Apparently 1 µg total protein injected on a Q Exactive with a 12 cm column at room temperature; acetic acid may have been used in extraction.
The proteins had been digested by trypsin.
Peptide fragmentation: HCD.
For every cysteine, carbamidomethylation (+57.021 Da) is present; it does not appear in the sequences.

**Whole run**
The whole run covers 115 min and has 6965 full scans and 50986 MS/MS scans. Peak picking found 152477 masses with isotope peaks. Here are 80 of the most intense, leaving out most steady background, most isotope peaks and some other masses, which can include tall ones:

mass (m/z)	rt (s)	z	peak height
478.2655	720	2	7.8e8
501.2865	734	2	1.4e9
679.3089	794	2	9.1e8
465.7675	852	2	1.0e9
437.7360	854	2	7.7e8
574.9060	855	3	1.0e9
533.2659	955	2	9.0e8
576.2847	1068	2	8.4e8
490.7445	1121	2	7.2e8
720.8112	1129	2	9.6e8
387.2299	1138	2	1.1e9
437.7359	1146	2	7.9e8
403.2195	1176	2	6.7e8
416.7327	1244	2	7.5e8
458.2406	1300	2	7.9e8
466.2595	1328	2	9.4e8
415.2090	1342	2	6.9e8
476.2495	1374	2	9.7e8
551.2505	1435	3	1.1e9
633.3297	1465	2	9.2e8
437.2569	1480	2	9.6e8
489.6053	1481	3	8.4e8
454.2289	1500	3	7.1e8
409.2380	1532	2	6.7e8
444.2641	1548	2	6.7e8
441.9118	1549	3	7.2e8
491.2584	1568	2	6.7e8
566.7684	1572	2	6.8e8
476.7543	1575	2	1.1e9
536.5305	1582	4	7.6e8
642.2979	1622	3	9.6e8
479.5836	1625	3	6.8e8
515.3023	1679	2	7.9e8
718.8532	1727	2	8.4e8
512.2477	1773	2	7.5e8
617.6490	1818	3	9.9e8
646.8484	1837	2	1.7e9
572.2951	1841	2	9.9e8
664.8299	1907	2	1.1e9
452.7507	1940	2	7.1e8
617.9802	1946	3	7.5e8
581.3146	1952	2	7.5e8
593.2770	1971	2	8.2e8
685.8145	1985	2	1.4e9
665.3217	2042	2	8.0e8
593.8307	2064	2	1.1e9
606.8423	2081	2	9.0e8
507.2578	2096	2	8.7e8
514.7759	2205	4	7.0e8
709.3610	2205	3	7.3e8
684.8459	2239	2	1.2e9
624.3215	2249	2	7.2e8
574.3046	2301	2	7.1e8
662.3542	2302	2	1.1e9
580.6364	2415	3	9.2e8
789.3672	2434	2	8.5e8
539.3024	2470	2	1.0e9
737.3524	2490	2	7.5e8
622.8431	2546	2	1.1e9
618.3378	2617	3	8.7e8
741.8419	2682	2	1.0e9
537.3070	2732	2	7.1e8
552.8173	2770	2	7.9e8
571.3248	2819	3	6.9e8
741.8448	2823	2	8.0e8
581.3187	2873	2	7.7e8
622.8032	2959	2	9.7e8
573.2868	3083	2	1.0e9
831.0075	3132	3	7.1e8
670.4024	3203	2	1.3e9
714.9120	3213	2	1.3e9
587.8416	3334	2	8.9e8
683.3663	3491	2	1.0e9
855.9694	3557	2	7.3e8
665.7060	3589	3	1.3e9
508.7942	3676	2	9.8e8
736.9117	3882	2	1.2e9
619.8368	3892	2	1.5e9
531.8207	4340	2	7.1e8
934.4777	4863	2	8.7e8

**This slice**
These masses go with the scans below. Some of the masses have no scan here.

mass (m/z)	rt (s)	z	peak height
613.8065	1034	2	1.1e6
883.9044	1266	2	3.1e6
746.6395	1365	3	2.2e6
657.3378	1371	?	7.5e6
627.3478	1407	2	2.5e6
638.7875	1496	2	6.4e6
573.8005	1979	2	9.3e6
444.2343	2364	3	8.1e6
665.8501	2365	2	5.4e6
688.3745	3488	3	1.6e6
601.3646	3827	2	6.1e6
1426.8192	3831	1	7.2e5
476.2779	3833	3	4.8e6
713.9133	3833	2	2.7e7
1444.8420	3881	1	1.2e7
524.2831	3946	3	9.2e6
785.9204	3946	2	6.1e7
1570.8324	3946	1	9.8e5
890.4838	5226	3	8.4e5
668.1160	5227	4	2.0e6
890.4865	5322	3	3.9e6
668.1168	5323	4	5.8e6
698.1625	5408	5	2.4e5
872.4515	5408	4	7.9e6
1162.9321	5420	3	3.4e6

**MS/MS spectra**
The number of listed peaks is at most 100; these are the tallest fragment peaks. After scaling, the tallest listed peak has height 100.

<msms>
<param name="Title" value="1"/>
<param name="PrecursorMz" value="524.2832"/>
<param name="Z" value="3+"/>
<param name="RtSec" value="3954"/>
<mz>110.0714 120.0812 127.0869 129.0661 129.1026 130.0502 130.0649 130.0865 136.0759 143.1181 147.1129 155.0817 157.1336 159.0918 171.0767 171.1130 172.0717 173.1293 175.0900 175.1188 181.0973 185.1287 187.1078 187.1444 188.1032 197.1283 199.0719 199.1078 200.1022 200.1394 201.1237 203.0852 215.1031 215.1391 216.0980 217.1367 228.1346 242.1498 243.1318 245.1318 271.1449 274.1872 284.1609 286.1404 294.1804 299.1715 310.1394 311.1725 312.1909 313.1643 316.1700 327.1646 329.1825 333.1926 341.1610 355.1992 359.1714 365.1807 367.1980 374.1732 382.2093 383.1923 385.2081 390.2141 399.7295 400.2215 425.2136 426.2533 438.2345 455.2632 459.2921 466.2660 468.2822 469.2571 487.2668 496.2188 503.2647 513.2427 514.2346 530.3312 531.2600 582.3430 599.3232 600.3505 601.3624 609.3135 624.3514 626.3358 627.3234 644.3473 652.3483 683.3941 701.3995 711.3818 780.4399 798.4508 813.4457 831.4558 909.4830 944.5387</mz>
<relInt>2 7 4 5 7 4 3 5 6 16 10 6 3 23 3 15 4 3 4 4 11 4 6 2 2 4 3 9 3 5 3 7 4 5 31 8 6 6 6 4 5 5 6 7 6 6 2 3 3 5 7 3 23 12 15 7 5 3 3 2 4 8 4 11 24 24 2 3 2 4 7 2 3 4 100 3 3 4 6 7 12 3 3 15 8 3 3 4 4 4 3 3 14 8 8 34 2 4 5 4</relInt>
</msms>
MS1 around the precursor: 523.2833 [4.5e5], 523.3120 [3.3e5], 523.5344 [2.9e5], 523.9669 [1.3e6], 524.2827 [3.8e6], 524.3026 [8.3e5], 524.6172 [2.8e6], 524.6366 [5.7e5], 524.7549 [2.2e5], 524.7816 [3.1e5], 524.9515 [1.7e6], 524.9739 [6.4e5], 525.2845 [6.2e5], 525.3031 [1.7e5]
Marked peaks: 147.1129 y1 | 333.1926 y2 | 390.2141 y3 | 487.2668 y4 | 600.3505 y5 | 701.3995 y6 | 798.4508 y7 | 399.7295 y7 2+ | 216.0980 b2 | 329.1825 b3 | 400.2215 b4 | 531.2600 b5 | 644.3473 b6 | 129.1026 y1-H2O | 130.0865 y1-NH3 | 469.2571 y4-H2O | 683.3941 y6-H2O | 780.4399 y7-H2O | 909.4830 y8-H2O | 199.0719 b2-NH3 | 311.1725 b3-H2O | 382.2093 b4-H2O | 383.1923 b4-NH3 | 514.2346 b5-NH3 | 626.3358 b6-H2O | 627.3234 b6-NH3 | 188.1032 a2 | 503.2647 a5 | 127.0869 int(PG-CO) | 155.0817 int(PG) | 157.1336 int(LA-CO) | 175.0900 int(AM-CO) | 181.0973 int(PT-H2O) | 185.1287 int(LA) | 187.1444 int(TL-CO) | 197.1283 int(TL-H2O) | 199.1078 int(PT) | 200.1394 int(NL-CO) | 203.0852 int(AM) | 215.1391 int(TL) | 217.1367 int(ML-CO) | 228.1346 int(NL) | 243.1318 int(LE) | 245.1318 int(ML) | 294.1804 int(PTL-H2O) | 299.1715 int(NLA) | 312.1909 int(PTL) | 316.1700 int(LAM) | 341.1610 int(PGW) | 374.1732 int(MLE) | 466.2660 int(PTLPG) | 652.3483 int(PTLPGW) | 159.0918 imm W
Match: TNLAMLEPTLPGWK, probability 99%
Probably co-isolated: GLDVIQLETAAGAAIK, 3+, precursor 523.97. Ions: 171.1130 b2 | 286.1404 b3 | 385.2081 b4 | 459.2921 y5 | 530.3312 y6 | 831.4558 y9 | 944.5387 y10

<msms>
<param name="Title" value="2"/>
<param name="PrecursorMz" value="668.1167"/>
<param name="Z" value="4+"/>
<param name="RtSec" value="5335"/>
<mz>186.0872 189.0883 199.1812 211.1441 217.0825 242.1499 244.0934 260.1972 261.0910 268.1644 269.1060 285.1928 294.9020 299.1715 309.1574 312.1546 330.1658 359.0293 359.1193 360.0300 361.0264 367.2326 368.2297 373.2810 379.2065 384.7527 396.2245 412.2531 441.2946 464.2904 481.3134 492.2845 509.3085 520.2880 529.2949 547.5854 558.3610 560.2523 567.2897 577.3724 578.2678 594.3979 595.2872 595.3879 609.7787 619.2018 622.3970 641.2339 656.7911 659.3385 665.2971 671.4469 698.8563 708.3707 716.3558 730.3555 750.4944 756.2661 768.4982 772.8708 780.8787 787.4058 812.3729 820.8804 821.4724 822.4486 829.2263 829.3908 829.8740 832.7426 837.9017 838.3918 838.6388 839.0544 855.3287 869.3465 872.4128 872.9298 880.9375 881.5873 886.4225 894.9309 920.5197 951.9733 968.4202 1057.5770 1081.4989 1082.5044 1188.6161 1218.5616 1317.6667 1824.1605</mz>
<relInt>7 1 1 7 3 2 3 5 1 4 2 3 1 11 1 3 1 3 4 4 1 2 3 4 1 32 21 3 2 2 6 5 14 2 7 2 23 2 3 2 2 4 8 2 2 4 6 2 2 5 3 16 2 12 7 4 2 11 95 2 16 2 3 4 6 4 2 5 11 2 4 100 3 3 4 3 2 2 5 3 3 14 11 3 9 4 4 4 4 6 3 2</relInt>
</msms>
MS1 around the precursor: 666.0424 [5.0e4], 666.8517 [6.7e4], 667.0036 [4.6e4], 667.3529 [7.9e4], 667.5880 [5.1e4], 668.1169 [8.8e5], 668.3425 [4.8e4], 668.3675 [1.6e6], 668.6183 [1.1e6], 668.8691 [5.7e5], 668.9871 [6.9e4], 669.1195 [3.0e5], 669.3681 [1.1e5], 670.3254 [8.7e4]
Marked peaks: 260.1972 y2 | 373.2810 y3 | 558.3610 y5 | 671.4469 y6 | 768.4982 y7 | 384.7527 y7 2+ | 881.5873 y8 | 441.2946 y8 2+ | 217.0825 b2 | 330.1658 b3 | 595.2872 b5 | 708.3707 b6 | 920.5197 b8 | 1057.5770 b9 | 529.2949 b9 2+ | 1188.6161 b10 | 1317.6667 b11 | 659.3385 b11 2+ | 716.3558 b12 2+ | 780.8787 b13 2+ | 838.3918 b14 2+ | 894.9309 b15 2+ | 312.1546 b3-H2O | 520.2880 b9-H2O 2+ | 829.3908 b14-H2O 2+ | 829.8740 b14-NH3 2+ | 886.4225 b15-NH3 2+ | 189.0883 a2 | 567.2897 a5 | 186.0872 int(GQ) | 211.1441 int(LP) | 242.1499 int(IQ) | 244.0934 int(EN) | 261.0910 int(ME) | 268.1644 int(PLG) | 269.1060 int(HM) | 299.1715 int(LGQ) | 359.1193 int(NED) | 379.2065 int(IQH) | 396.2245 int(PLGQ) | 412.2531 int(LGQI) | 509.3085 int(PLGQI) | 622.3970 int(PLGQIL)
Match: N[Deamidated]TIQHILVHMENEDILPLGQILK, probability 98%

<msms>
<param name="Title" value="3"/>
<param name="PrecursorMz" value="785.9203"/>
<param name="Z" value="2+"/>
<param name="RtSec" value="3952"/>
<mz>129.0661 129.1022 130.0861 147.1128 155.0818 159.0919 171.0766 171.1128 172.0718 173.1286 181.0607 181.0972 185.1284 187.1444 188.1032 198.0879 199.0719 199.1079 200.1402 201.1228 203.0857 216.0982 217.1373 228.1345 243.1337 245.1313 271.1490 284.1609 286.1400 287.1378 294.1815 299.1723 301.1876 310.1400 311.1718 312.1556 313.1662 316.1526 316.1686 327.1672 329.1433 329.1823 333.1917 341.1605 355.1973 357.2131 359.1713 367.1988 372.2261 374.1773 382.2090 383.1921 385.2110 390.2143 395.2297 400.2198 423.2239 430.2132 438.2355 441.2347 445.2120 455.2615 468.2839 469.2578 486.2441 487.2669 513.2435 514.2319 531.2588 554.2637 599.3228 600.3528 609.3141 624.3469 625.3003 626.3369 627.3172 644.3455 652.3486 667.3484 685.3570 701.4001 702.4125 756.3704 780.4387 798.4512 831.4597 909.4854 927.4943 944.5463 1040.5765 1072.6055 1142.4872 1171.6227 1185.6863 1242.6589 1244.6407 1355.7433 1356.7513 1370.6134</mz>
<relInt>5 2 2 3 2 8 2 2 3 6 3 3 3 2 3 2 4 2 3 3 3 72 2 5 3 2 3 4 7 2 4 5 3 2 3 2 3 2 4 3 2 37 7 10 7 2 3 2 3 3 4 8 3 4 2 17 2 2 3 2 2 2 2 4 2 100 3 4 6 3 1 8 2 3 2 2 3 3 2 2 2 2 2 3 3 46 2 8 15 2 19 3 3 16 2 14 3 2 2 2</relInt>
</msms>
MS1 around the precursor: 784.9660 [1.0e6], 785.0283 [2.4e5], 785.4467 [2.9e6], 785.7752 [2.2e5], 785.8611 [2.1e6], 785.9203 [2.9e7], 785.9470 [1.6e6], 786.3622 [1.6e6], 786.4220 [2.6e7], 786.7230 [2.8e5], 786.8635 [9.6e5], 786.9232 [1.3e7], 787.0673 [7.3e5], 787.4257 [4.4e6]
The same neutral mass as scan 1, in a different charge state and at about the same time. Recurring here: that scan's b6, y1, y2, y3, y4, y5, y6 and y7.
Marked peaks: 147.1128 y1 | 333.1917 y2 | 390.2143 y3 | 487.2669 y4 | 600.3528 y5 | 701.4001 y6 | 798.4512 y7 | 927.4943 y8 | 1040.5765 y9 | 1171.6227 y10 | 1242.6589 y11 | 1355.7433 y12 | 216.0982 b2 | 329.1823 b3 | 400.2198 b4 | 531.2588 b5 | 644.3455 b6 | 129.1022 y1-H2O | 130.0861 y1-NH3 | 316.1686 y2-NH3 | 469.2578 y4-H2O | 780.4387 y7-H2O | 909.4854 y8-H2O | 198.0879 b2-H2O | 199.0719 b2-NH3 | 311.1718 b3-H2O | 312.1556 b3-NH3 | 382.2090 b4-H2O | 383.1921 b4-NH3 | 514.2319 b5-NH3 | 626.3369 b6-H2O | 627.3172 b6-NH3 | 188.1032 a2 | 301.1876 a3 | 372.2261 a4 | 155.0818 int(PG) | 171.1128 int(PT-CO) | 181.0972 int(PT-H2O) | 185.1284 int(LA) | 199.1079 int(PT) | 200.1402 int(NL-CO) | 203.0857 int(AM) | 217.1373 int(ML-CO) | 228.1345 int(NL) | 243.1337 int(LE) | 245.1313 int(ML) | 299.1723 int(NLA) | 341.1605 int(PGW) | 374.1773 int(MLE) | 430.2132 int(NLAM) | 441.2347 int(LEPT) | 445.2120 int(AMLE) | 652.3486 int(PTLPGW) | 159.0919 imm W | 1356.7513 y12 M+1
Match: TNLAMLEPTLPGWK, probability 99%

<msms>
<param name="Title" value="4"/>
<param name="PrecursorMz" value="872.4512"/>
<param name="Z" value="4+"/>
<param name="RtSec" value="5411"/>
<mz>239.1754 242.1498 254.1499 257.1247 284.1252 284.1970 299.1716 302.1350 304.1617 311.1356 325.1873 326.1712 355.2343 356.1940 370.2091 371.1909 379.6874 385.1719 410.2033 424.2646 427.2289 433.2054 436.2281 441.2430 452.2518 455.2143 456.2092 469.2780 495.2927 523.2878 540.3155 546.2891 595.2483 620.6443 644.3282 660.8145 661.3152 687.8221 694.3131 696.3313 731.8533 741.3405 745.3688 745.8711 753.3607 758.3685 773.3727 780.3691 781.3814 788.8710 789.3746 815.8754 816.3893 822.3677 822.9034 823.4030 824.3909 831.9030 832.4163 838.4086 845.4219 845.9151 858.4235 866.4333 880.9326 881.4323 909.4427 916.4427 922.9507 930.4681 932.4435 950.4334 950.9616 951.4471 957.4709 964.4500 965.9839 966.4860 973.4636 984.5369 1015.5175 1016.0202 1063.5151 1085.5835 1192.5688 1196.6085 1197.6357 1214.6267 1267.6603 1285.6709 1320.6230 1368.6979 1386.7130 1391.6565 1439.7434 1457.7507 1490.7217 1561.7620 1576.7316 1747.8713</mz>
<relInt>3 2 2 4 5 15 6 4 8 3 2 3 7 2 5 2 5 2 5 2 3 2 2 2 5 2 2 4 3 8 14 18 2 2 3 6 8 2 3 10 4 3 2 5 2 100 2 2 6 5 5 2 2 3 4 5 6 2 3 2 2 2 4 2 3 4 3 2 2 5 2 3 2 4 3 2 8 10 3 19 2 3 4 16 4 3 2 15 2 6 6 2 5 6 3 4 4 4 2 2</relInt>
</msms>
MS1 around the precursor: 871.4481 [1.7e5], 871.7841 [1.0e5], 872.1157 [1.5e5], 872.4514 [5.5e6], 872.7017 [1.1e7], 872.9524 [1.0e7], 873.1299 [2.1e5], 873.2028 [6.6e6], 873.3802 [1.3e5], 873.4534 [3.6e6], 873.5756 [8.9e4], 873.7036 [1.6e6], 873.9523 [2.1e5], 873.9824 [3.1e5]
Marked peaks: 304.1617 y2 | 433.2054 y3 | 546.2891 y4 | 661.3152 y5 | 758.3685 y6 | 379.6874 y6 2+ | 436.2281 y7 2+ | 984.5369 y8 | 1085.5835 y9 | 1214.6267 y10 | 1285.6709 y11 | 1386.7130 y12 | 1457.7507 y13 | 284.1970 b3 | 355.2343 b4 | 469.2780 b5 | 540.3155 b6 | 745.3688 b15 2+ | 866.4333 b17 2+ | 930.4681 b18 2+ | 965.9839 b19 2+ | 1015.5175 b20 2+ | 741.3405 y6-NH3 | 427.2289 y7-H2O 2+ | 1196.6085 y10-H2O | 1267.6603 y11-H2O | 1368.6979 y12-H2O | 1439.7434 y13-H2O | 452.2518 b5-NH3 | 523.2878 b6-NH3 | 957.4709 b19-NH3 2+ | 242.1498 int(QL) | 257.1247 int(QQ) | 284.1252 int(TAE-H2O) | 299.1716 int(IAN) | 302.1350 int(TAE) | 326.1712 int(IPD) | 356.1940 int(VQQ) | 370.2091 int(QQL) | 371.1909 int(QLE) | 455.2143 int(PDLE) | 595.2483 int(PSSDAH) | 966.4860 b19 2+ M+1 | 1016.0202 b20 2+ M+1
Match: AVIANAPSSDAHVQQLEQAVATAETLIPDLEER, probability 99%

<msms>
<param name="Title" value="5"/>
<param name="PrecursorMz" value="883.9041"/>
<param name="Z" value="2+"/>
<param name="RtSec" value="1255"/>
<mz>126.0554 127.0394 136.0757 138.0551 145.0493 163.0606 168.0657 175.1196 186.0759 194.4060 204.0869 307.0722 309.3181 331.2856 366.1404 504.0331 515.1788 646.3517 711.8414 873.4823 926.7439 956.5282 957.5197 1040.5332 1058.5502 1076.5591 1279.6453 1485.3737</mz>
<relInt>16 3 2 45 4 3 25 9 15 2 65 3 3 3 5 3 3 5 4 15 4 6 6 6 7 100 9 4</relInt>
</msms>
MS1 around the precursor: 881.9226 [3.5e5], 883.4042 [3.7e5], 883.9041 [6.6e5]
Marked peaks: none
Match: none found

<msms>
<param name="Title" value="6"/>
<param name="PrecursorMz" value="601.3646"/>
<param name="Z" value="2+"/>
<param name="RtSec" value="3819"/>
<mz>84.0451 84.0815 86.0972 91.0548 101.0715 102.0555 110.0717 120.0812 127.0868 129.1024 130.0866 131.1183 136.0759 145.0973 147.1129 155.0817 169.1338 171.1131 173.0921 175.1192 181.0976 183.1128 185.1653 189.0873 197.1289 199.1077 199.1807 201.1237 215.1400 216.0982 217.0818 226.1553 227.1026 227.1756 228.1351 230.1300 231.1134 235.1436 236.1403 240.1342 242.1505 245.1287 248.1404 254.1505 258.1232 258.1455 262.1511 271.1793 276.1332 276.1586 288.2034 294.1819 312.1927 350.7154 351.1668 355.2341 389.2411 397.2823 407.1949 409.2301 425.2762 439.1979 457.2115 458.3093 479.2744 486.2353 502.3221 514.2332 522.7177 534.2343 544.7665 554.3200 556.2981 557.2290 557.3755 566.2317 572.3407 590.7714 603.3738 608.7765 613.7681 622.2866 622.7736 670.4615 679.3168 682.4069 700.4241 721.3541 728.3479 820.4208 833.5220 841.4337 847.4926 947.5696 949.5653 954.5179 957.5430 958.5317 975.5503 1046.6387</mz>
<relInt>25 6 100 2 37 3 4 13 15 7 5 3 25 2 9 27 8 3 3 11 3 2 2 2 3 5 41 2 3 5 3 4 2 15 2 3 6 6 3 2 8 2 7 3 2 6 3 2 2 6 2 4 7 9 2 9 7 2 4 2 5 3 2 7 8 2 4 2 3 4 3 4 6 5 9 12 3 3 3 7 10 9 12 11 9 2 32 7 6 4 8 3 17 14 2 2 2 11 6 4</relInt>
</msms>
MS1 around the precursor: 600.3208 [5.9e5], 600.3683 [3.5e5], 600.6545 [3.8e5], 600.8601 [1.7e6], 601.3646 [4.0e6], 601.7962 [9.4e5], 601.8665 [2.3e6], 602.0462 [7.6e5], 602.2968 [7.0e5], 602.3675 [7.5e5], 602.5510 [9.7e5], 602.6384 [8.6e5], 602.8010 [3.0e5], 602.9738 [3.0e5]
Marked peaks: 147.1129 y1 | 276.1586 y2 | 389.2411 y3 | 502.3221 y4 | 603.3738 y5 | 700.4241 y6 | 350.7154 y6 2+ | 847.4926 y7 | 975.5503 y8 | 227.1756 b2 | 355.2341 b3 | 129.1024 y1-H2O | 130.0866 y1-NH3 | 258.1455 y2-H2O | 682.4069 y6-H2O | 957.5430 y8-H2O | 958.5317 y8-NH3 | 479.2744 y8-H2O 2+ | 199.1807 a2 | 294.1819 int(PTL-H2O) | 312.1927 int(PTL) | 425.2762 int(PTLL) | 554.3200 int(PTLLE) | 84.0451 imm E-H2O | 84.0815 imm K-NH3 | 86.0972 imm L/I | 101.0715 imm Q | 102.0555 imm E | 120.0812 imm F
Match: LLQFPTLLEK, probability 99%
Probably co-isolated: VYPGYFHITTNGVLLGDFPHR, 4+, precursor 601.57. Ions: 175.1192 y1 | 409.2301 y3 | 556.2981 y4 | 728.3479 y6 | 841.4337 y7 | 954.5179 y8

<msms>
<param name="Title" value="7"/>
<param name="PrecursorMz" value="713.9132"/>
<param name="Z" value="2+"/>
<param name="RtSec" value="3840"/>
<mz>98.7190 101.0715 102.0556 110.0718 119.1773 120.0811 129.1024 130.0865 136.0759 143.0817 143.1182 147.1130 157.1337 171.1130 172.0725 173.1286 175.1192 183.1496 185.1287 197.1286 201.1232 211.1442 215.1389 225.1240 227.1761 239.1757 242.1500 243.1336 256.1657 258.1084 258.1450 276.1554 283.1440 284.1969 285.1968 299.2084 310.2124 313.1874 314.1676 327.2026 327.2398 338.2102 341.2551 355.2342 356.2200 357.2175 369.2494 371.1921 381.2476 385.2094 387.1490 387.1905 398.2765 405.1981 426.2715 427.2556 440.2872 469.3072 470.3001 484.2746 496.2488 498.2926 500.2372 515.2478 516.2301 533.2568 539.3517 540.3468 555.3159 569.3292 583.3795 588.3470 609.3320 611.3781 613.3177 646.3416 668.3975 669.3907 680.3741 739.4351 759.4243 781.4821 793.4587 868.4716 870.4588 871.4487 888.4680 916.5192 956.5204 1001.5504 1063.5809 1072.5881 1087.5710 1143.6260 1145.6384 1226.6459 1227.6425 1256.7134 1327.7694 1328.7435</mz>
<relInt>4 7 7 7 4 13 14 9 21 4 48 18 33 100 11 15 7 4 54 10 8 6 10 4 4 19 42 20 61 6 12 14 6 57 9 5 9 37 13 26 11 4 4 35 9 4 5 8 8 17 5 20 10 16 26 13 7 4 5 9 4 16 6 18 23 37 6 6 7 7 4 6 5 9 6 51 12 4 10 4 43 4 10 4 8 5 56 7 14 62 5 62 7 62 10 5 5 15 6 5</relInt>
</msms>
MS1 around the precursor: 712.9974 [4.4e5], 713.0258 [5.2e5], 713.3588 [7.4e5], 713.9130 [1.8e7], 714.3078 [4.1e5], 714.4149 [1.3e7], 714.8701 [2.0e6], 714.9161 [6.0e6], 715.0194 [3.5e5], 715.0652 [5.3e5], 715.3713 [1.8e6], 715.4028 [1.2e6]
Marked peaks: 147.1130 y1 | 276.1554 y2 | 405.1981 y3 | 533.2568 y4 | 646.3416 y5 | 759.4243 y6 | 888.4680 y7 | 1001.5504 y8 | 1072.5881 y9 | 1143.6260 y10 | 1256.7134 y11 | 171.1130 b2 | 284.1969 b3 | 355.2342 b4 | 426.2715 b5 | 539.3517 b6 | 668.3975 b7 | 781.4821 b8 | 129.1024 y1-H2O | 130.0865 y1-NH3 | 258.1450 y2-H2O | 387.1905 y3-H2O | 515.2478 y4-H2O | 516.2301 y4-NH3 | 870.4588 y7-H2O | 871.4487 y7-NH3 | 143.1182 a2 | 327.2398 a4 | 398.2765 a5 | 143.0817 int(AA) | 157.1337 int(AI-CO) | 185.1287 int(AI) | 215.1389 int(LE-CO) | 225.1240 int(LE-H2O) | 227.1761 int(IL) | 242.1500 int(LQ) | 243.1336 int(LE) | 256.1657 int(AIA) | 258.1084 int(QE) | 327.2026 int(AIAA) | 338.2102 int(LEI-H2O) | 356.2200 int(LEI) | 369.2494 int(IAAL) | 371.1921 int(LQE) | 385.2094 int(AALE) | 387.1490 int(QEE) | 427.2556 int(ALEI) | 484.2746 int(EILQ) | 500.2372 int(LQEE) | 101.0715 imm Q | 102.0556 imm E
Match: VAIAALEILQEEK, probability 99%

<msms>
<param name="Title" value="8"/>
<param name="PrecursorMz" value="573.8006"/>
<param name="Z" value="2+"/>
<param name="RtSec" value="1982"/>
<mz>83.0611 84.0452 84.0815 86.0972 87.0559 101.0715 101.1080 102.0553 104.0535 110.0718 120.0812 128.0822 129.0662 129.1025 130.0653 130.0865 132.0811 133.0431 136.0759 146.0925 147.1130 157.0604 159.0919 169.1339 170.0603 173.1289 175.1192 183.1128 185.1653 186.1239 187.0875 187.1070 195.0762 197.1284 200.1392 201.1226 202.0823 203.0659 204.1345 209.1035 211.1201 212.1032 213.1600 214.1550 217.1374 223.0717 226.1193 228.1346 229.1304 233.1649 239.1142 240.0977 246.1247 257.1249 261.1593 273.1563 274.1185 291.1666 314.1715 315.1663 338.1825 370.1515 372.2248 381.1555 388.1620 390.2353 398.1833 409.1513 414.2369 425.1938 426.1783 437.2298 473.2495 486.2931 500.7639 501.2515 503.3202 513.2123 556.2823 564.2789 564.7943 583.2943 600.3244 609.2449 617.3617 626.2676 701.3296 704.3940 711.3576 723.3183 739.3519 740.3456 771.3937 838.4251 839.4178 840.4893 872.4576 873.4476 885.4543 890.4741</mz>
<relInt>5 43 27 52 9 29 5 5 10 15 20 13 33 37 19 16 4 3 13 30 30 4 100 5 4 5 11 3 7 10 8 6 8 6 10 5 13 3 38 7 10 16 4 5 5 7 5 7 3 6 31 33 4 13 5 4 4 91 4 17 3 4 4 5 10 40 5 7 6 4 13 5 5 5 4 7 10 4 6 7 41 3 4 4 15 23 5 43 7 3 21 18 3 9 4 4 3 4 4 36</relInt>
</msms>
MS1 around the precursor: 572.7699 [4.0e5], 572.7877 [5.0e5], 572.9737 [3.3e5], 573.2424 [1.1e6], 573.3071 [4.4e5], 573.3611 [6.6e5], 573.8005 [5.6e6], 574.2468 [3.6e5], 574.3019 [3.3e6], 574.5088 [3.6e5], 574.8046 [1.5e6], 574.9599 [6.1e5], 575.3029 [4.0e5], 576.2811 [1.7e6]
Marked peaks: 147.1130 y1 | 204.1345 y2 | 291.1666 y3 | 390.2353 y4 | 503.3202 y5 | 617.3617 y6 | 704.3940 y7 | 890.4741 y8 | 257.1249 b2 | 129.1025 y1-H2O | 130.0865 y1-NH3 | 186.1239 y2-H2O | 187.1070 y2-NH3 | 273.1563 y3-H2O | 372.2248 y4-H2O | 486.2931 y5-NH3 | 872.4576 y8-H2O | 873.4476 y8-NH3 | 437.2298 y8-NH3 2+ | 500.7639 y9-H2O 2+ | 501.2515 y9-NH3 2+ | 239.1142 b2-H2O | 240.0977 b2-NH3 | 425.1938 b3-H2O | 426.1783 b3-NH3 | 513.2123 b4-NH3 | 626.2676 b5-H2O | 739.3519 b6-H2O | 838.4251 b7-H2O | 101.0715 a1 | 229.1304 a2 | 564.7943 prec-H2O 2+ | 185.1653 int(IV-CO) | 200.1392 int(NI-CO) | 202.0823 int(SN) | 213.1600 int(IV) | 228.1346 int(NI) | 246.1247 int(WS-CO) | 274.1185 int(WS) | 315.1663 int(SNI) | 370.1515 int(WSN-H2O) | 388.1620 int(WSN) | 414.2369 int(SNIV) | 84.0452 imm Q-NH3 | 84.0815 imm K-NH3 | 86.0972 imm L/I | 87.0559 imm N | 101.1080 imm K | 159.0919 imm W
Match: QQWSNIVSGK, probability 99%

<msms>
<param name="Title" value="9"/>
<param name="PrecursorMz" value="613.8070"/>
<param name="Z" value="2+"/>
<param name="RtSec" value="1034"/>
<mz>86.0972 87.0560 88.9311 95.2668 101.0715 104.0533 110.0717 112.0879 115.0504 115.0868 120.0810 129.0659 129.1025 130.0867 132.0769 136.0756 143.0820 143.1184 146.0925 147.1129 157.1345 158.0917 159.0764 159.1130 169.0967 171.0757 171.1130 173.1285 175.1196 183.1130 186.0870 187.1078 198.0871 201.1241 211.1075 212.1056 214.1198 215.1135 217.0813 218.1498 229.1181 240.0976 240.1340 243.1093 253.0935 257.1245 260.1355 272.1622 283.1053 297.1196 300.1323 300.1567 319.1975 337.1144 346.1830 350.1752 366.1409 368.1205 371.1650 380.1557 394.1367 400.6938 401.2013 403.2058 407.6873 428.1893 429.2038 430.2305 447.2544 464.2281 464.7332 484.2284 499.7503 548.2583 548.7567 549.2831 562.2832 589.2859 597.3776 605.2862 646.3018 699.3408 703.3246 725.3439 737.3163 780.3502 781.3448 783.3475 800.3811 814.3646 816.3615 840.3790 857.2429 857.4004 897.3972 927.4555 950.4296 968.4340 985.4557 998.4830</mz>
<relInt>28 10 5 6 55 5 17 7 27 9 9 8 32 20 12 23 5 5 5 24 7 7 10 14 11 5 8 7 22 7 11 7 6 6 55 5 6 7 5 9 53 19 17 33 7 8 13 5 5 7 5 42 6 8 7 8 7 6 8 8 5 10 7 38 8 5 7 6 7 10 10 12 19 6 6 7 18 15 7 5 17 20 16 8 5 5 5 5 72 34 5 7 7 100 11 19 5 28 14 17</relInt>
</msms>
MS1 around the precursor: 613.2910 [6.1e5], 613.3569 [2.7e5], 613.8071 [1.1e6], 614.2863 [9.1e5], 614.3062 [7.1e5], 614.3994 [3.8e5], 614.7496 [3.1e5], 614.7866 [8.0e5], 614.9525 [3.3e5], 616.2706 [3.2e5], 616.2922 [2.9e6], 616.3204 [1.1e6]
Marked peaks: 147.1129 y1 | 218.1498 y2 | 319.1975 y3 | 447.2544 y4 | 562.2832 y5 | 699.3408 y6 | 350.1752 y6 2+ | 814.3646 y7 | 407.6873 y7 2+ | 927.4555 y8 | 464.2281 y8 2+ | 998.4830 y9 | 499.7503 y9 2+ | 549.2831 y10 2+ | 229.1181 b2 | 300.1567 b3 | 780.3502 b7 | 129.1025 y1-H2O | 130.0867 y1-NH3 | 430.2305 y4-NH3 | 211.1075 b2-H2O | 201.1241 a2 | 272.1622 a3 | 605.2862 prec-NH3 2+ | 368.1205 int(DHD) | 86.0972 imm L/I | 101.0715 imm Q | 110.0717 imm H | 464.7332 y8 2+ M+1
Match: [Acetyl]-SVAIDHDQTAK, probability 99%
Probably co-isolated: GGQQGPGGWGGGGR, 2+, precursor 614.29. Ions: 115.0504 b2 | 175.1196 y1 | 243.1093 b3 | 346.1830 y4 | 371.1650 b4 | 403.2058 y5 | 428.1893 b5 | 589.2859 y6 | 646.3018 y7 | 703.3246 y8 | 800.3811 y9 | 857.4004 y10 | 985.4557 y11

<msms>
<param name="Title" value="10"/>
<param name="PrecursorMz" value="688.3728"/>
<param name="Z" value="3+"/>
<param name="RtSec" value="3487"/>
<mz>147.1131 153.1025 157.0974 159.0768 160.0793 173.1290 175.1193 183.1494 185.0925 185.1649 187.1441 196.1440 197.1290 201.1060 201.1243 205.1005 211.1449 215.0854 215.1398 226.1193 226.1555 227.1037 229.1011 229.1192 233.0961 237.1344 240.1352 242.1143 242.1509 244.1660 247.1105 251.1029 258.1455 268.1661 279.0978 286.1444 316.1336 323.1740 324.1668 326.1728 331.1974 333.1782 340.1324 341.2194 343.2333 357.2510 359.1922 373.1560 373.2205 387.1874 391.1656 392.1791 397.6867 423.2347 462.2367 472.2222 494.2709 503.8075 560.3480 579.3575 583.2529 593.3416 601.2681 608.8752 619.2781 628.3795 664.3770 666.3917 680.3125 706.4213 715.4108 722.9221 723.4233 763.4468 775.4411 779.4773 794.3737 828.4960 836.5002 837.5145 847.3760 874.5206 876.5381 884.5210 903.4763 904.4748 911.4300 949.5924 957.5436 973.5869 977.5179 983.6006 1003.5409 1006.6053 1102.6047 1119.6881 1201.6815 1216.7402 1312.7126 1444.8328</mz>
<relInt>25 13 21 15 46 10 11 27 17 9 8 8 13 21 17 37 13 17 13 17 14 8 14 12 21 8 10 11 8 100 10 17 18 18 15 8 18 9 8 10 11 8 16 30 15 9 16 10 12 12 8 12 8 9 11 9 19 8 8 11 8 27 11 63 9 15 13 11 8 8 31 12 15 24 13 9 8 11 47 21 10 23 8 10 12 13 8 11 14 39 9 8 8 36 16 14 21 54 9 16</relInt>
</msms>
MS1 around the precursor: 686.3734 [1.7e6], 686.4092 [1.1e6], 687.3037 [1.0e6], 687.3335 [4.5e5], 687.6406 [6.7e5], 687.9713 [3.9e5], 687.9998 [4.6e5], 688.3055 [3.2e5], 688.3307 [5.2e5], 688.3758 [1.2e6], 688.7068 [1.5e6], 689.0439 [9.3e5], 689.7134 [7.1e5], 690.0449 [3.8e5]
Marked peaks: 147.1131 y1 | 244.1660 y2 | 343.2333 y3 | 579.3575 y5 | 666.3917 y6 | 779.4773 y7 | 836.5002 y8 | 949.5924 y9 | 1006.6053 y10 | 503.8075 y10 2+ | 1119.6881 y11 | 560.3480 y11 2+ | 1216.7402 y12 | 608.8752 y12 2+ | 1444.8328 y14 | 722.9221 y14 2+ | 233.0961 b2 | 391.1656 b4 | 619.2781 b6 | 847.3760 b8 | 226.1555 y2-H2O | 215.0854 b2-H2O | 316.1336 b3-H2O | 373.1560 b4-H2O | 472.2222 b5-H2O | 601.2681 b6-H2O | 205.1005 a2 | 240.1352 int(TGV-H2O) | 258.1455 int(TGV) | 268.1661 int(PLG) | 324.1668 int(SHV) | 326.1728 int(VEP) | 341.2194 int(LGIG) | 359.1922 int(TTGV) | 387.1874 int(TGVE) | 423.2347 int(SHVV) | 723.4233 y14 2+ M+1
Match: MTTGVEPMPLGIGLSHVVPK, probability 99%

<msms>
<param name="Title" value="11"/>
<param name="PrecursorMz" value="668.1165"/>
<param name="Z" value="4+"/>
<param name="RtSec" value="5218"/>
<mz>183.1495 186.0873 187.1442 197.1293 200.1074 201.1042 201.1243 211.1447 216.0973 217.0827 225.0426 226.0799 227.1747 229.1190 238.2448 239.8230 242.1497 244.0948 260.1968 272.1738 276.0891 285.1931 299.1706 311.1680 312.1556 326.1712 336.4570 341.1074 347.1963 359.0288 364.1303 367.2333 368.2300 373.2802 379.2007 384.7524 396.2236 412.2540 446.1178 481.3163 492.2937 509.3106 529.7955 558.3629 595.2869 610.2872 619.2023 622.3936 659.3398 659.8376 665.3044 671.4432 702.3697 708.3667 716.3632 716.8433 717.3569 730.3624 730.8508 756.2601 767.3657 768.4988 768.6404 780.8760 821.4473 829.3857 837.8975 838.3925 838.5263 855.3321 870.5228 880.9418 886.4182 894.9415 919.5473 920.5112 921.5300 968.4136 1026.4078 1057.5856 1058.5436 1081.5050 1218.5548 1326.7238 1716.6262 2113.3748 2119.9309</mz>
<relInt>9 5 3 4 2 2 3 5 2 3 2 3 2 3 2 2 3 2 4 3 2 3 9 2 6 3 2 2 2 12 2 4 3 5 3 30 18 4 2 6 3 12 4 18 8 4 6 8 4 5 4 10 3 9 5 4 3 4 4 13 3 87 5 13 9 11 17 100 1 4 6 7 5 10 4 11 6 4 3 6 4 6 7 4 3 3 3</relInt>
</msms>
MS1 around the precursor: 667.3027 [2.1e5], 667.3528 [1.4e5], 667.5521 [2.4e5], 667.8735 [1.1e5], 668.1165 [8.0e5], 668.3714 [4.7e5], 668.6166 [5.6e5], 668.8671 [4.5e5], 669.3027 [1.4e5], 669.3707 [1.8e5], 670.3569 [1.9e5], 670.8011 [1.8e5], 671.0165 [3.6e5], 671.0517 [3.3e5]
Same precursor as scan 2, but 2 min earlier. Recurring here: that scan's b14 2+, b15 2+, y2, y3, y5, y6, y7 and y7 2+.
Marked peaks: 260.1968 y2 | 373.2802 y3 | 187.1442 y3 2+ | 558.3629 y5 | 671.4432 y6 | 768.4988 y7 | 384.7524 y7 2+ | 217.0827 b2 | 595.2869 b5 | 708.3667 b6 | 821.4473 b7 | 920.5112 b8 | 1057.5856 b9 | 659.3398 b11 2+ | 716.3632 b12 2+ | 780.8760 b13 2+ | 838.3925 b14 2+ | 894.9415 b15 2+ | 312.1556 b3-H2O | 829.3857 b14-H2O 2+ | 886.4182 b15-NH3 2+ | 183.1495 int(LP-CO) | 186.0873 int(GQ) | 201.1243 int(DI-CO) | 211.1447 int(LP) | 216.0973 int(EN-CO) | 227.1747 int(IL) | 229.1190 int(DI) | 242.1497 int(IQ) | 244.0948 int(EN) | 299.1706 int(LGQ) | 396.2236 int(PLGQ) | 412.2540 int(LGQI) | 492.2937 int(IQHI) | 509.3106 int(PLGQI) | 622.3936 int(PLGQIL) | 659.8376 b11 2+ M+1
Match: N[Deamidated]TIQHILVHMENEDILPLGQILK, probability 90% or NTIQ[Deamidated]HILVHMENEDILPLGQILK, probability 10%

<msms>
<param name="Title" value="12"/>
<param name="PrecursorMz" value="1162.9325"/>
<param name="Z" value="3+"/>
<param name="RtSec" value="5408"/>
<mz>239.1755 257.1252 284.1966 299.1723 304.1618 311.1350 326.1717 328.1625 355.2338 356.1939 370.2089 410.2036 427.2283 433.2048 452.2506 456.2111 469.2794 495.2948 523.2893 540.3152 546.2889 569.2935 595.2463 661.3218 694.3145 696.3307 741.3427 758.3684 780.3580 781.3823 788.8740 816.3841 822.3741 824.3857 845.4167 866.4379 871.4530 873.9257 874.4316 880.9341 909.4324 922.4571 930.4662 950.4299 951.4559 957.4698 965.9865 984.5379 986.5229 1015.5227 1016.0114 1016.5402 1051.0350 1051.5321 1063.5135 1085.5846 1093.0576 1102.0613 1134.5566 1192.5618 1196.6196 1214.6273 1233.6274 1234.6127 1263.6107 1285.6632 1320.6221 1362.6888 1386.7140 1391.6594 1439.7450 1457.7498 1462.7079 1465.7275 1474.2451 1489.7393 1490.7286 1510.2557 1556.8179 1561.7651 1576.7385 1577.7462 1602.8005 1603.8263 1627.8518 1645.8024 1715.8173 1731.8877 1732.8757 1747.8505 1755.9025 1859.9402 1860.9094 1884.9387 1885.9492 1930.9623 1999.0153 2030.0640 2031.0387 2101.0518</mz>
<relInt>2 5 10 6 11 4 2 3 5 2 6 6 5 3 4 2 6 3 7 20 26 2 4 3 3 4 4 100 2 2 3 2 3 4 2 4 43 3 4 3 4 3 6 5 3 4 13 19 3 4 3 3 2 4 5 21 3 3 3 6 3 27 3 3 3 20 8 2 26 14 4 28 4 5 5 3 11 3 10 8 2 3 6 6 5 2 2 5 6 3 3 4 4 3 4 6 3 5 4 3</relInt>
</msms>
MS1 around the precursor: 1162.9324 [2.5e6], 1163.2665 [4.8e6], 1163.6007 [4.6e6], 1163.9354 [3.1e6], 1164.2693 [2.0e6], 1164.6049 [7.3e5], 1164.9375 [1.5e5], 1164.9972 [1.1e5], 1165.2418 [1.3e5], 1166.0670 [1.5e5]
The same neutral mass as scan 4, in a different charge state and at about the same time. The peaks in common include that scan's y5, y6, y8, y9, y10, y11, y12 and y13.
Marked peaks: 304.1618 y2 | 433.2048 y3 | 546.2889 y4 | 661.3218 y5 | 758.3684 y6 | 871.4530 y7 | 984.5379 y8 | 1085.5846 y9 | 1214.6273 y10 | 1285.6632 y11 | 1386.7140 y12 | 1457.7498 y13 | 1556.8179 y14 | 1627.8518 y15 | 1755.9025 y16 | 1474.2451 y27 2+ | 284.1966 b3 | 355.2338 b4 | 469.2794 b5 | 540.3152 b6 | 1134.5566 b12 | 1233.6274 b13 | 1489.7393 b15 | 866.4379 b17 2+ | 1859.9402 b18 | 930.4662 b18 2+ | 1930.9623 b19 | 965.9865 b19 2+ | 1015.5227 b20 2+ | 2101.0518 b21 | 1051.0350 b21 2+ | 741.3427 y6-NH3 | 427.2283 y7-H2O 2+ | 1196.6196 y10-H2O | 1439.7450 y13-H2O | 1465.7275 y27-NH3 2+ | 452.2506 b5-NH3 | 523.2893 b6-NH3 | 909.4324 b10-NH3 | 957.4698 b19-NH3 2+ | 1093.0576 b22-NH3 2+ | 257.1252 int(QQ) | 299.1723 int(IAN) | 326.1717 int(IPD) | 356.1939 int(VQQ) | 370.2089 int(QQL) | 595.2463 int(PSSDAH) | 1051.5321 b21 2+ M+1
Match: AVIANAPSSDAHVQQLEQAVATAETLIPDLEER, probability 99%

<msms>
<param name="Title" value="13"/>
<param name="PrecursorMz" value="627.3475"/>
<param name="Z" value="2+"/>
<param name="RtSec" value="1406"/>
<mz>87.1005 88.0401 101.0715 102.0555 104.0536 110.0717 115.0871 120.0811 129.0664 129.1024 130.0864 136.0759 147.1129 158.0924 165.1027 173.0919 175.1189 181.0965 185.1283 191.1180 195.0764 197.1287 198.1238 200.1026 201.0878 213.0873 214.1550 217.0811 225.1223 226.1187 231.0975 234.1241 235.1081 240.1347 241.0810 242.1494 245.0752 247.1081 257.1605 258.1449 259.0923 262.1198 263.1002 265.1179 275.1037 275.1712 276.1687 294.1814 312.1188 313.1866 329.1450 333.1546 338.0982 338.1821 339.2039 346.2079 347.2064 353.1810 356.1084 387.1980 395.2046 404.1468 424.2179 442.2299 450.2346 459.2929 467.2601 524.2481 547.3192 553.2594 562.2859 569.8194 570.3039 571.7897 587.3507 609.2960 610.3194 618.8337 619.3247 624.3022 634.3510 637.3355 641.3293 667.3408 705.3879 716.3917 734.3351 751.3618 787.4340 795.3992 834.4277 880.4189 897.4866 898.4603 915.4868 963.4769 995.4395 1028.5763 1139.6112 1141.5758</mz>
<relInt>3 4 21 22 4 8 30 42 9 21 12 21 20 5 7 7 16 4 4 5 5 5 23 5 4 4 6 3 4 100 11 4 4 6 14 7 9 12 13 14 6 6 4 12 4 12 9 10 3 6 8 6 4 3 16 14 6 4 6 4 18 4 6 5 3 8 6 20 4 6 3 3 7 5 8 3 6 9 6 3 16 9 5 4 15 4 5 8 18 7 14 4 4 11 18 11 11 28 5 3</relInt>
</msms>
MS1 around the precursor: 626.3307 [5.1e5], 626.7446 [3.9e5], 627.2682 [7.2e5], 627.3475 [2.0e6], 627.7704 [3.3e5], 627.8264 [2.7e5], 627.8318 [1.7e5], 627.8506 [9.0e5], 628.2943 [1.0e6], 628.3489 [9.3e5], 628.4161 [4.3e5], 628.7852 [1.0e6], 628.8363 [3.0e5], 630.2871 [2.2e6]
Marked peaks: 147.1129 y1 | 275.1712 y2 | 346.2079 y3 | 459.2929 y4 | 587.3507 y5 | 294.1814 y5 2+ | 716.3917 y6 | 787.4340 y7 | 915.4868 y8 | 1028.5763 y9 | 226.1187 b2 | 339.2039 b3 | 467.2601 b4 | 667.3408 b6 | 795.3992 b7 | 129.1024 y1-H2O | 130.0864 y1-NH3 | 257.1605 y2-H2O | 258.1449 y2-NH3 | 897.4866 y8-H2O | 898.4603 y8-NH3 | 1139.6112 y10-NH3 | 569.8194 y10-H2O 2+ | 570.3039 y10-NH3 2+ | 450.2346 b4-NH3 | 198.1238 a2 | 618.8337 prec-NH3 2+ | 313.1866 int(IQA) | 329.1450 int(QAE) | 442.2299 int(IQAE) | 101.0715 imm Q | 102.0555 imm E
Match: PQIQAEQLAQK, probability 99%

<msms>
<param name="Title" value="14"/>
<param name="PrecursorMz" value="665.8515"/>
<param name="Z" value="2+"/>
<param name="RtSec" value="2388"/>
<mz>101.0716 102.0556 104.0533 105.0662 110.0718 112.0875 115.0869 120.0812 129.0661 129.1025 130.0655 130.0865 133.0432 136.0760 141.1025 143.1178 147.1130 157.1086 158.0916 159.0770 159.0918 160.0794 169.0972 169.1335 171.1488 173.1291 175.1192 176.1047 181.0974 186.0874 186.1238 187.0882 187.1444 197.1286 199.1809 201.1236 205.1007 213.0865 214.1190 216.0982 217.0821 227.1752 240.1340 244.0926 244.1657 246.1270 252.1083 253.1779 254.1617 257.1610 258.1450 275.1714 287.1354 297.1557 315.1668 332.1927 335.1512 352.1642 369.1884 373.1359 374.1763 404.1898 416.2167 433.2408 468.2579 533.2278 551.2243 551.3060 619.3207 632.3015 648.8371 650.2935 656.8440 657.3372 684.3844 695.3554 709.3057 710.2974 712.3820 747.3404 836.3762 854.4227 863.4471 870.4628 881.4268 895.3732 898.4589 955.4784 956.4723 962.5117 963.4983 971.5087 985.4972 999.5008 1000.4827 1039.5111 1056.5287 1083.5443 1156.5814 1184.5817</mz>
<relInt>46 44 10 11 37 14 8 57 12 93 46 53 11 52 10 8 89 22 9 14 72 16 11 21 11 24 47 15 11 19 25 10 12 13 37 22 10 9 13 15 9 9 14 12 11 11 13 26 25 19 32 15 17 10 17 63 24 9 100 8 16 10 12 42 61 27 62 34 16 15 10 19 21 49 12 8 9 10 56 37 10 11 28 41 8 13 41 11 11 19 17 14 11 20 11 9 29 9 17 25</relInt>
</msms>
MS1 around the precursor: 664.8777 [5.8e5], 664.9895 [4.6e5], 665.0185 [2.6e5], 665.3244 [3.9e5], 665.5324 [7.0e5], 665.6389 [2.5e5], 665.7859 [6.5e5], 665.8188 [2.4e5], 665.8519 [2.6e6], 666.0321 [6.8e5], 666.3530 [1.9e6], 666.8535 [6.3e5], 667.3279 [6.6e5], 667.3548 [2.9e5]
Marked peaks: 147.1130 y1 | 275.1714 y2 | 332.1927 y3 | 433.2408 y4 | 619.3207 y5 | 863.4471 y7 | 962.5117 y8 | 254.1617 b2 | 369.1884 b3 | 468.2579 b4 | 712.3820 b6 | 898.4589 b7 | 999.5008 b8 | 1056.5287 b9 | 1184.5817 b10 | 129.1025 y1-H2O | 130.0865 y1-NH3 | 257.1610 y2-H2O | 258.1450 y2-NH3 | 315.1668 y3-NH3 | 416.2167 y4-NH3 | 1156.5814 y10-H2O | 352.1642 b3-NH3 | 695.3554 b6-NH3 | 881.4268 b7-NH3 | 684.3844 a6 | 870.4628 a7 | 971.5087 a8 | 656.8440 prec-H2O 2+ | 657.3372 prec-NH3 2+ | 158.0916 int(GQ-CO) | 159.0770 int(TG) | 169.1335 int(VP-CO) | 186.0874 int(GQ) | 197.1286 int(VP) | 213.0865 int(PD) | 287.1354 int(TGQ) | 101.0716 imm Q | 112.0875 imm R-NH3 | 120.0812 imm F | 159.0918 imm W
Match: RPDVPFWTGQK, probability 99%

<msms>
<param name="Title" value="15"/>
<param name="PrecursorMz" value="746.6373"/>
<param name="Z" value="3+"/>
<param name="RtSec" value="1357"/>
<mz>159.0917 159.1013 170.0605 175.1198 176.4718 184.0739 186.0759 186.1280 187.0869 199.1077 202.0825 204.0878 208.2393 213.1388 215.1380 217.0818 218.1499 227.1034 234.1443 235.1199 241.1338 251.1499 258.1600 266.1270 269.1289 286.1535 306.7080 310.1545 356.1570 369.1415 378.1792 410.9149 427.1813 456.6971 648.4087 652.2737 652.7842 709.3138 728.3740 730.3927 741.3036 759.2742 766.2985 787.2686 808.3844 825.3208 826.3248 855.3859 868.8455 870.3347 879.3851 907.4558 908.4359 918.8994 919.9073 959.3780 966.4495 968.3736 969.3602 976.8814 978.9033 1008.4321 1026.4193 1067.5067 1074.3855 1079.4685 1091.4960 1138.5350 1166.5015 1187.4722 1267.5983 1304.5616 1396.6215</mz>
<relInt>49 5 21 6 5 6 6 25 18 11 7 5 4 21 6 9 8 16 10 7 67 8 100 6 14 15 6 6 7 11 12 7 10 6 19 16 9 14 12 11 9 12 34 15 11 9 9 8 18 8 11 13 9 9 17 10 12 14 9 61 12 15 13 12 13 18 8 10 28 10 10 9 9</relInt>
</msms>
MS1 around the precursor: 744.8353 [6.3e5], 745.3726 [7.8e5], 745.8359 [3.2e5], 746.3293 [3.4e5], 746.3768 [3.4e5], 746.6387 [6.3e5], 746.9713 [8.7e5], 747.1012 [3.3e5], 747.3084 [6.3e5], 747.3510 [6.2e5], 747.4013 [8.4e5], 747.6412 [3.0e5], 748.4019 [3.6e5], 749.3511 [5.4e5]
Marked peaks: 218.1499 y2 | 378.1792 y3 | 766.2985 y6 | 879.3851 y7 | 1008.4321 y8 | 1079.4685 y9 | 1166.5015 y10 | 652.2737 y11 2+ | 825.3208 y14 2+ | 868.8455 y15 2+ | 976.8814 y17 2+ | 1026.4193 y18 2+ | 286.1535 b2 | 968.3736 y17-NH3 2+ | 258.1600 a2 | 159.0917 imm W
Match: WVSESCGEHSAEINNCCAK, probability 99%

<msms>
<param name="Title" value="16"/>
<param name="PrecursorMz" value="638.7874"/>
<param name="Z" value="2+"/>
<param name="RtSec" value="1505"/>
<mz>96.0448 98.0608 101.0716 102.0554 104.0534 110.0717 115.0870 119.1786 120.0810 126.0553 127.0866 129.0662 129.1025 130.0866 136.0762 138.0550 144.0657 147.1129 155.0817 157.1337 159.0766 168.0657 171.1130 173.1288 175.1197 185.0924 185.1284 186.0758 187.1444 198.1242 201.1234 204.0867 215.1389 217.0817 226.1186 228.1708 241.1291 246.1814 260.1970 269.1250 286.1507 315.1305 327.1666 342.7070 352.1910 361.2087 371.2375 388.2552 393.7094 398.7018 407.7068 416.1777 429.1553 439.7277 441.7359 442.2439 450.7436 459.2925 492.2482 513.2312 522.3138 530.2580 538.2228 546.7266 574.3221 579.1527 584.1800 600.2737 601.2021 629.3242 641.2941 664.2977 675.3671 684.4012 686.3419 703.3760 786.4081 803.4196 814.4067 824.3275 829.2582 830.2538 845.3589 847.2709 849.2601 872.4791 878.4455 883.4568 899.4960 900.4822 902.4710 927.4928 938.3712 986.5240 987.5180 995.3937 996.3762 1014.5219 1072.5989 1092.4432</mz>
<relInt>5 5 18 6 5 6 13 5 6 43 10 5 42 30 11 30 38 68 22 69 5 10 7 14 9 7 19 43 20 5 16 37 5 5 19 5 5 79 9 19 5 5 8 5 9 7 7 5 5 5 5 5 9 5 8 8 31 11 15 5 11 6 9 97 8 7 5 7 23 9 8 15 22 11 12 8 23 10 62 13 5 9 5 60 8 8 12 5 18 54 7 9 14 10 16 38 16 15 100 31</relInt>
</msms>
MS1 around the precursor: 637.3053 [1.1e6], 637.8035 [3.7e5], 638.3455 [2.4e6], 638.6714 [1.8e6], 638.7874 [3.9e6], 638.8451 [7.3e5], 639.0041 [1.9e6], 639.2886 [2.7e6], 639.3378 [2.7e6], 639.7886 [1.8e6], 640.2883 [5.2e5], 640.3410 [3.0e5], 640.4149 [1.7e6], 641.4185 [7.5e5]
Marked peaks: 147.1129 y1 | 246.1814 y2 | 361.2087 y3 | 492.2482 y4 | 664.2977 y6 | 824.3275 y7 | 938.3712 y8 | 995.3937 y9 | 1092.4432 y10 | 546.7266 y10 2+ | 185.1284 b2 | 129.1025 y1-H2O | 130.0866 y1-NH3 | 228.1708 y2-H2O | 157.1337 a2 | 269.1250 int(PGN) | 429.1553 int(PGNC) | 601.2021 int(PGNCGD) | 104.0534 imm M
Match: ALPGNCGDMDVK, probability 99%
Probably co-isolated: TIREEGQISPQTDAQLK, 3+, precursor 638.67. Ions: 215.1389 b2 | 260.1970 y2 | 371.2375 b3 | 388.2552 y3 | 459.2925 y4 | 574.3221 y5 | 629.3242 b5 | 675.3671 y6 | 814.4067 b7 | 900.4822 y8 | 927.4928 b8 | 987.5180 y9 | 1014.5219 b9

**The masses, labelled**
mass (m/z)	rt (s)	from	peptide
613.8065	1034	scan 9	[Acetyl]-SVAIDHDQTAK
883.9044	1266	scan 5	not assigned
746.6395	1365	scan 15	WVSESCGEHSAEINNCCAK
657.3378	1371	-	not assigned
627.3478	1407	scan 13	PQIQAEQLAQK
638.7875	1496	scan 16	ALPGNCGDMDVK
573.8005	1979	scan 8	QQWSNIVSGK
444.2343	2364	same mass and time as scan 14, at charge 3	RPDVPFWTGQK
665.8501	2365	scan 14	RPDVPFWTGQK
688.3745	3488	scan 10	MTTGVEPMPLGIGLSHVVPK
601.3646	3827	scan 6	LLQFPTLLEK
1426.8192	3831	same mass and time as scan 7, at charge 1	VAIAALEILQEEK
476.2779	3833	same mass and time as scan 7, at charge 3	VAIAALEILQEEK
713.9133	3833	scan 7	VAIAALEILQEEK
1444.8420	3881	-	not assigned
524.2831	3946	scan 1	TNLAMLEPTLPGWK
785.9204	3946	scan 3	TNLAMLEPTLPGWK
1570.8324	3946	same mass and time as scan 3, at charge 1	TNLAMLEPTLPGWK
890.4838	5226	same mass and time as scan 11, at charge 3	N[Deamidated]TIQHILVHMENEDILPLGQILK (site uncertain)
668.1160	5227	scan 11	N[Deamidated]TIQHILVHMENEDILPLGQILK (site uncertain)
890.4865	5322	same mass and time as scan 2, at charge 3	N[Deamidated]TIQHILVHMENEDILPLGQILK
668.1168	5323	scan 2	N[Deamidated]TIQHILVHMENEDILPLGQILK
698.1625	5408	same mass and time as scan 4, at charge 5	AVIANAPSSDAHVQQLEQAVATAETLIPDLEER
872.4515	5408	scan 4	AVIANAPSSDAHVQQLEQAVATAETLIPDLEER
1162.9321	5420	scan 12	AVIANAPSSDAHVQQLEQAVATAETLIPDLEER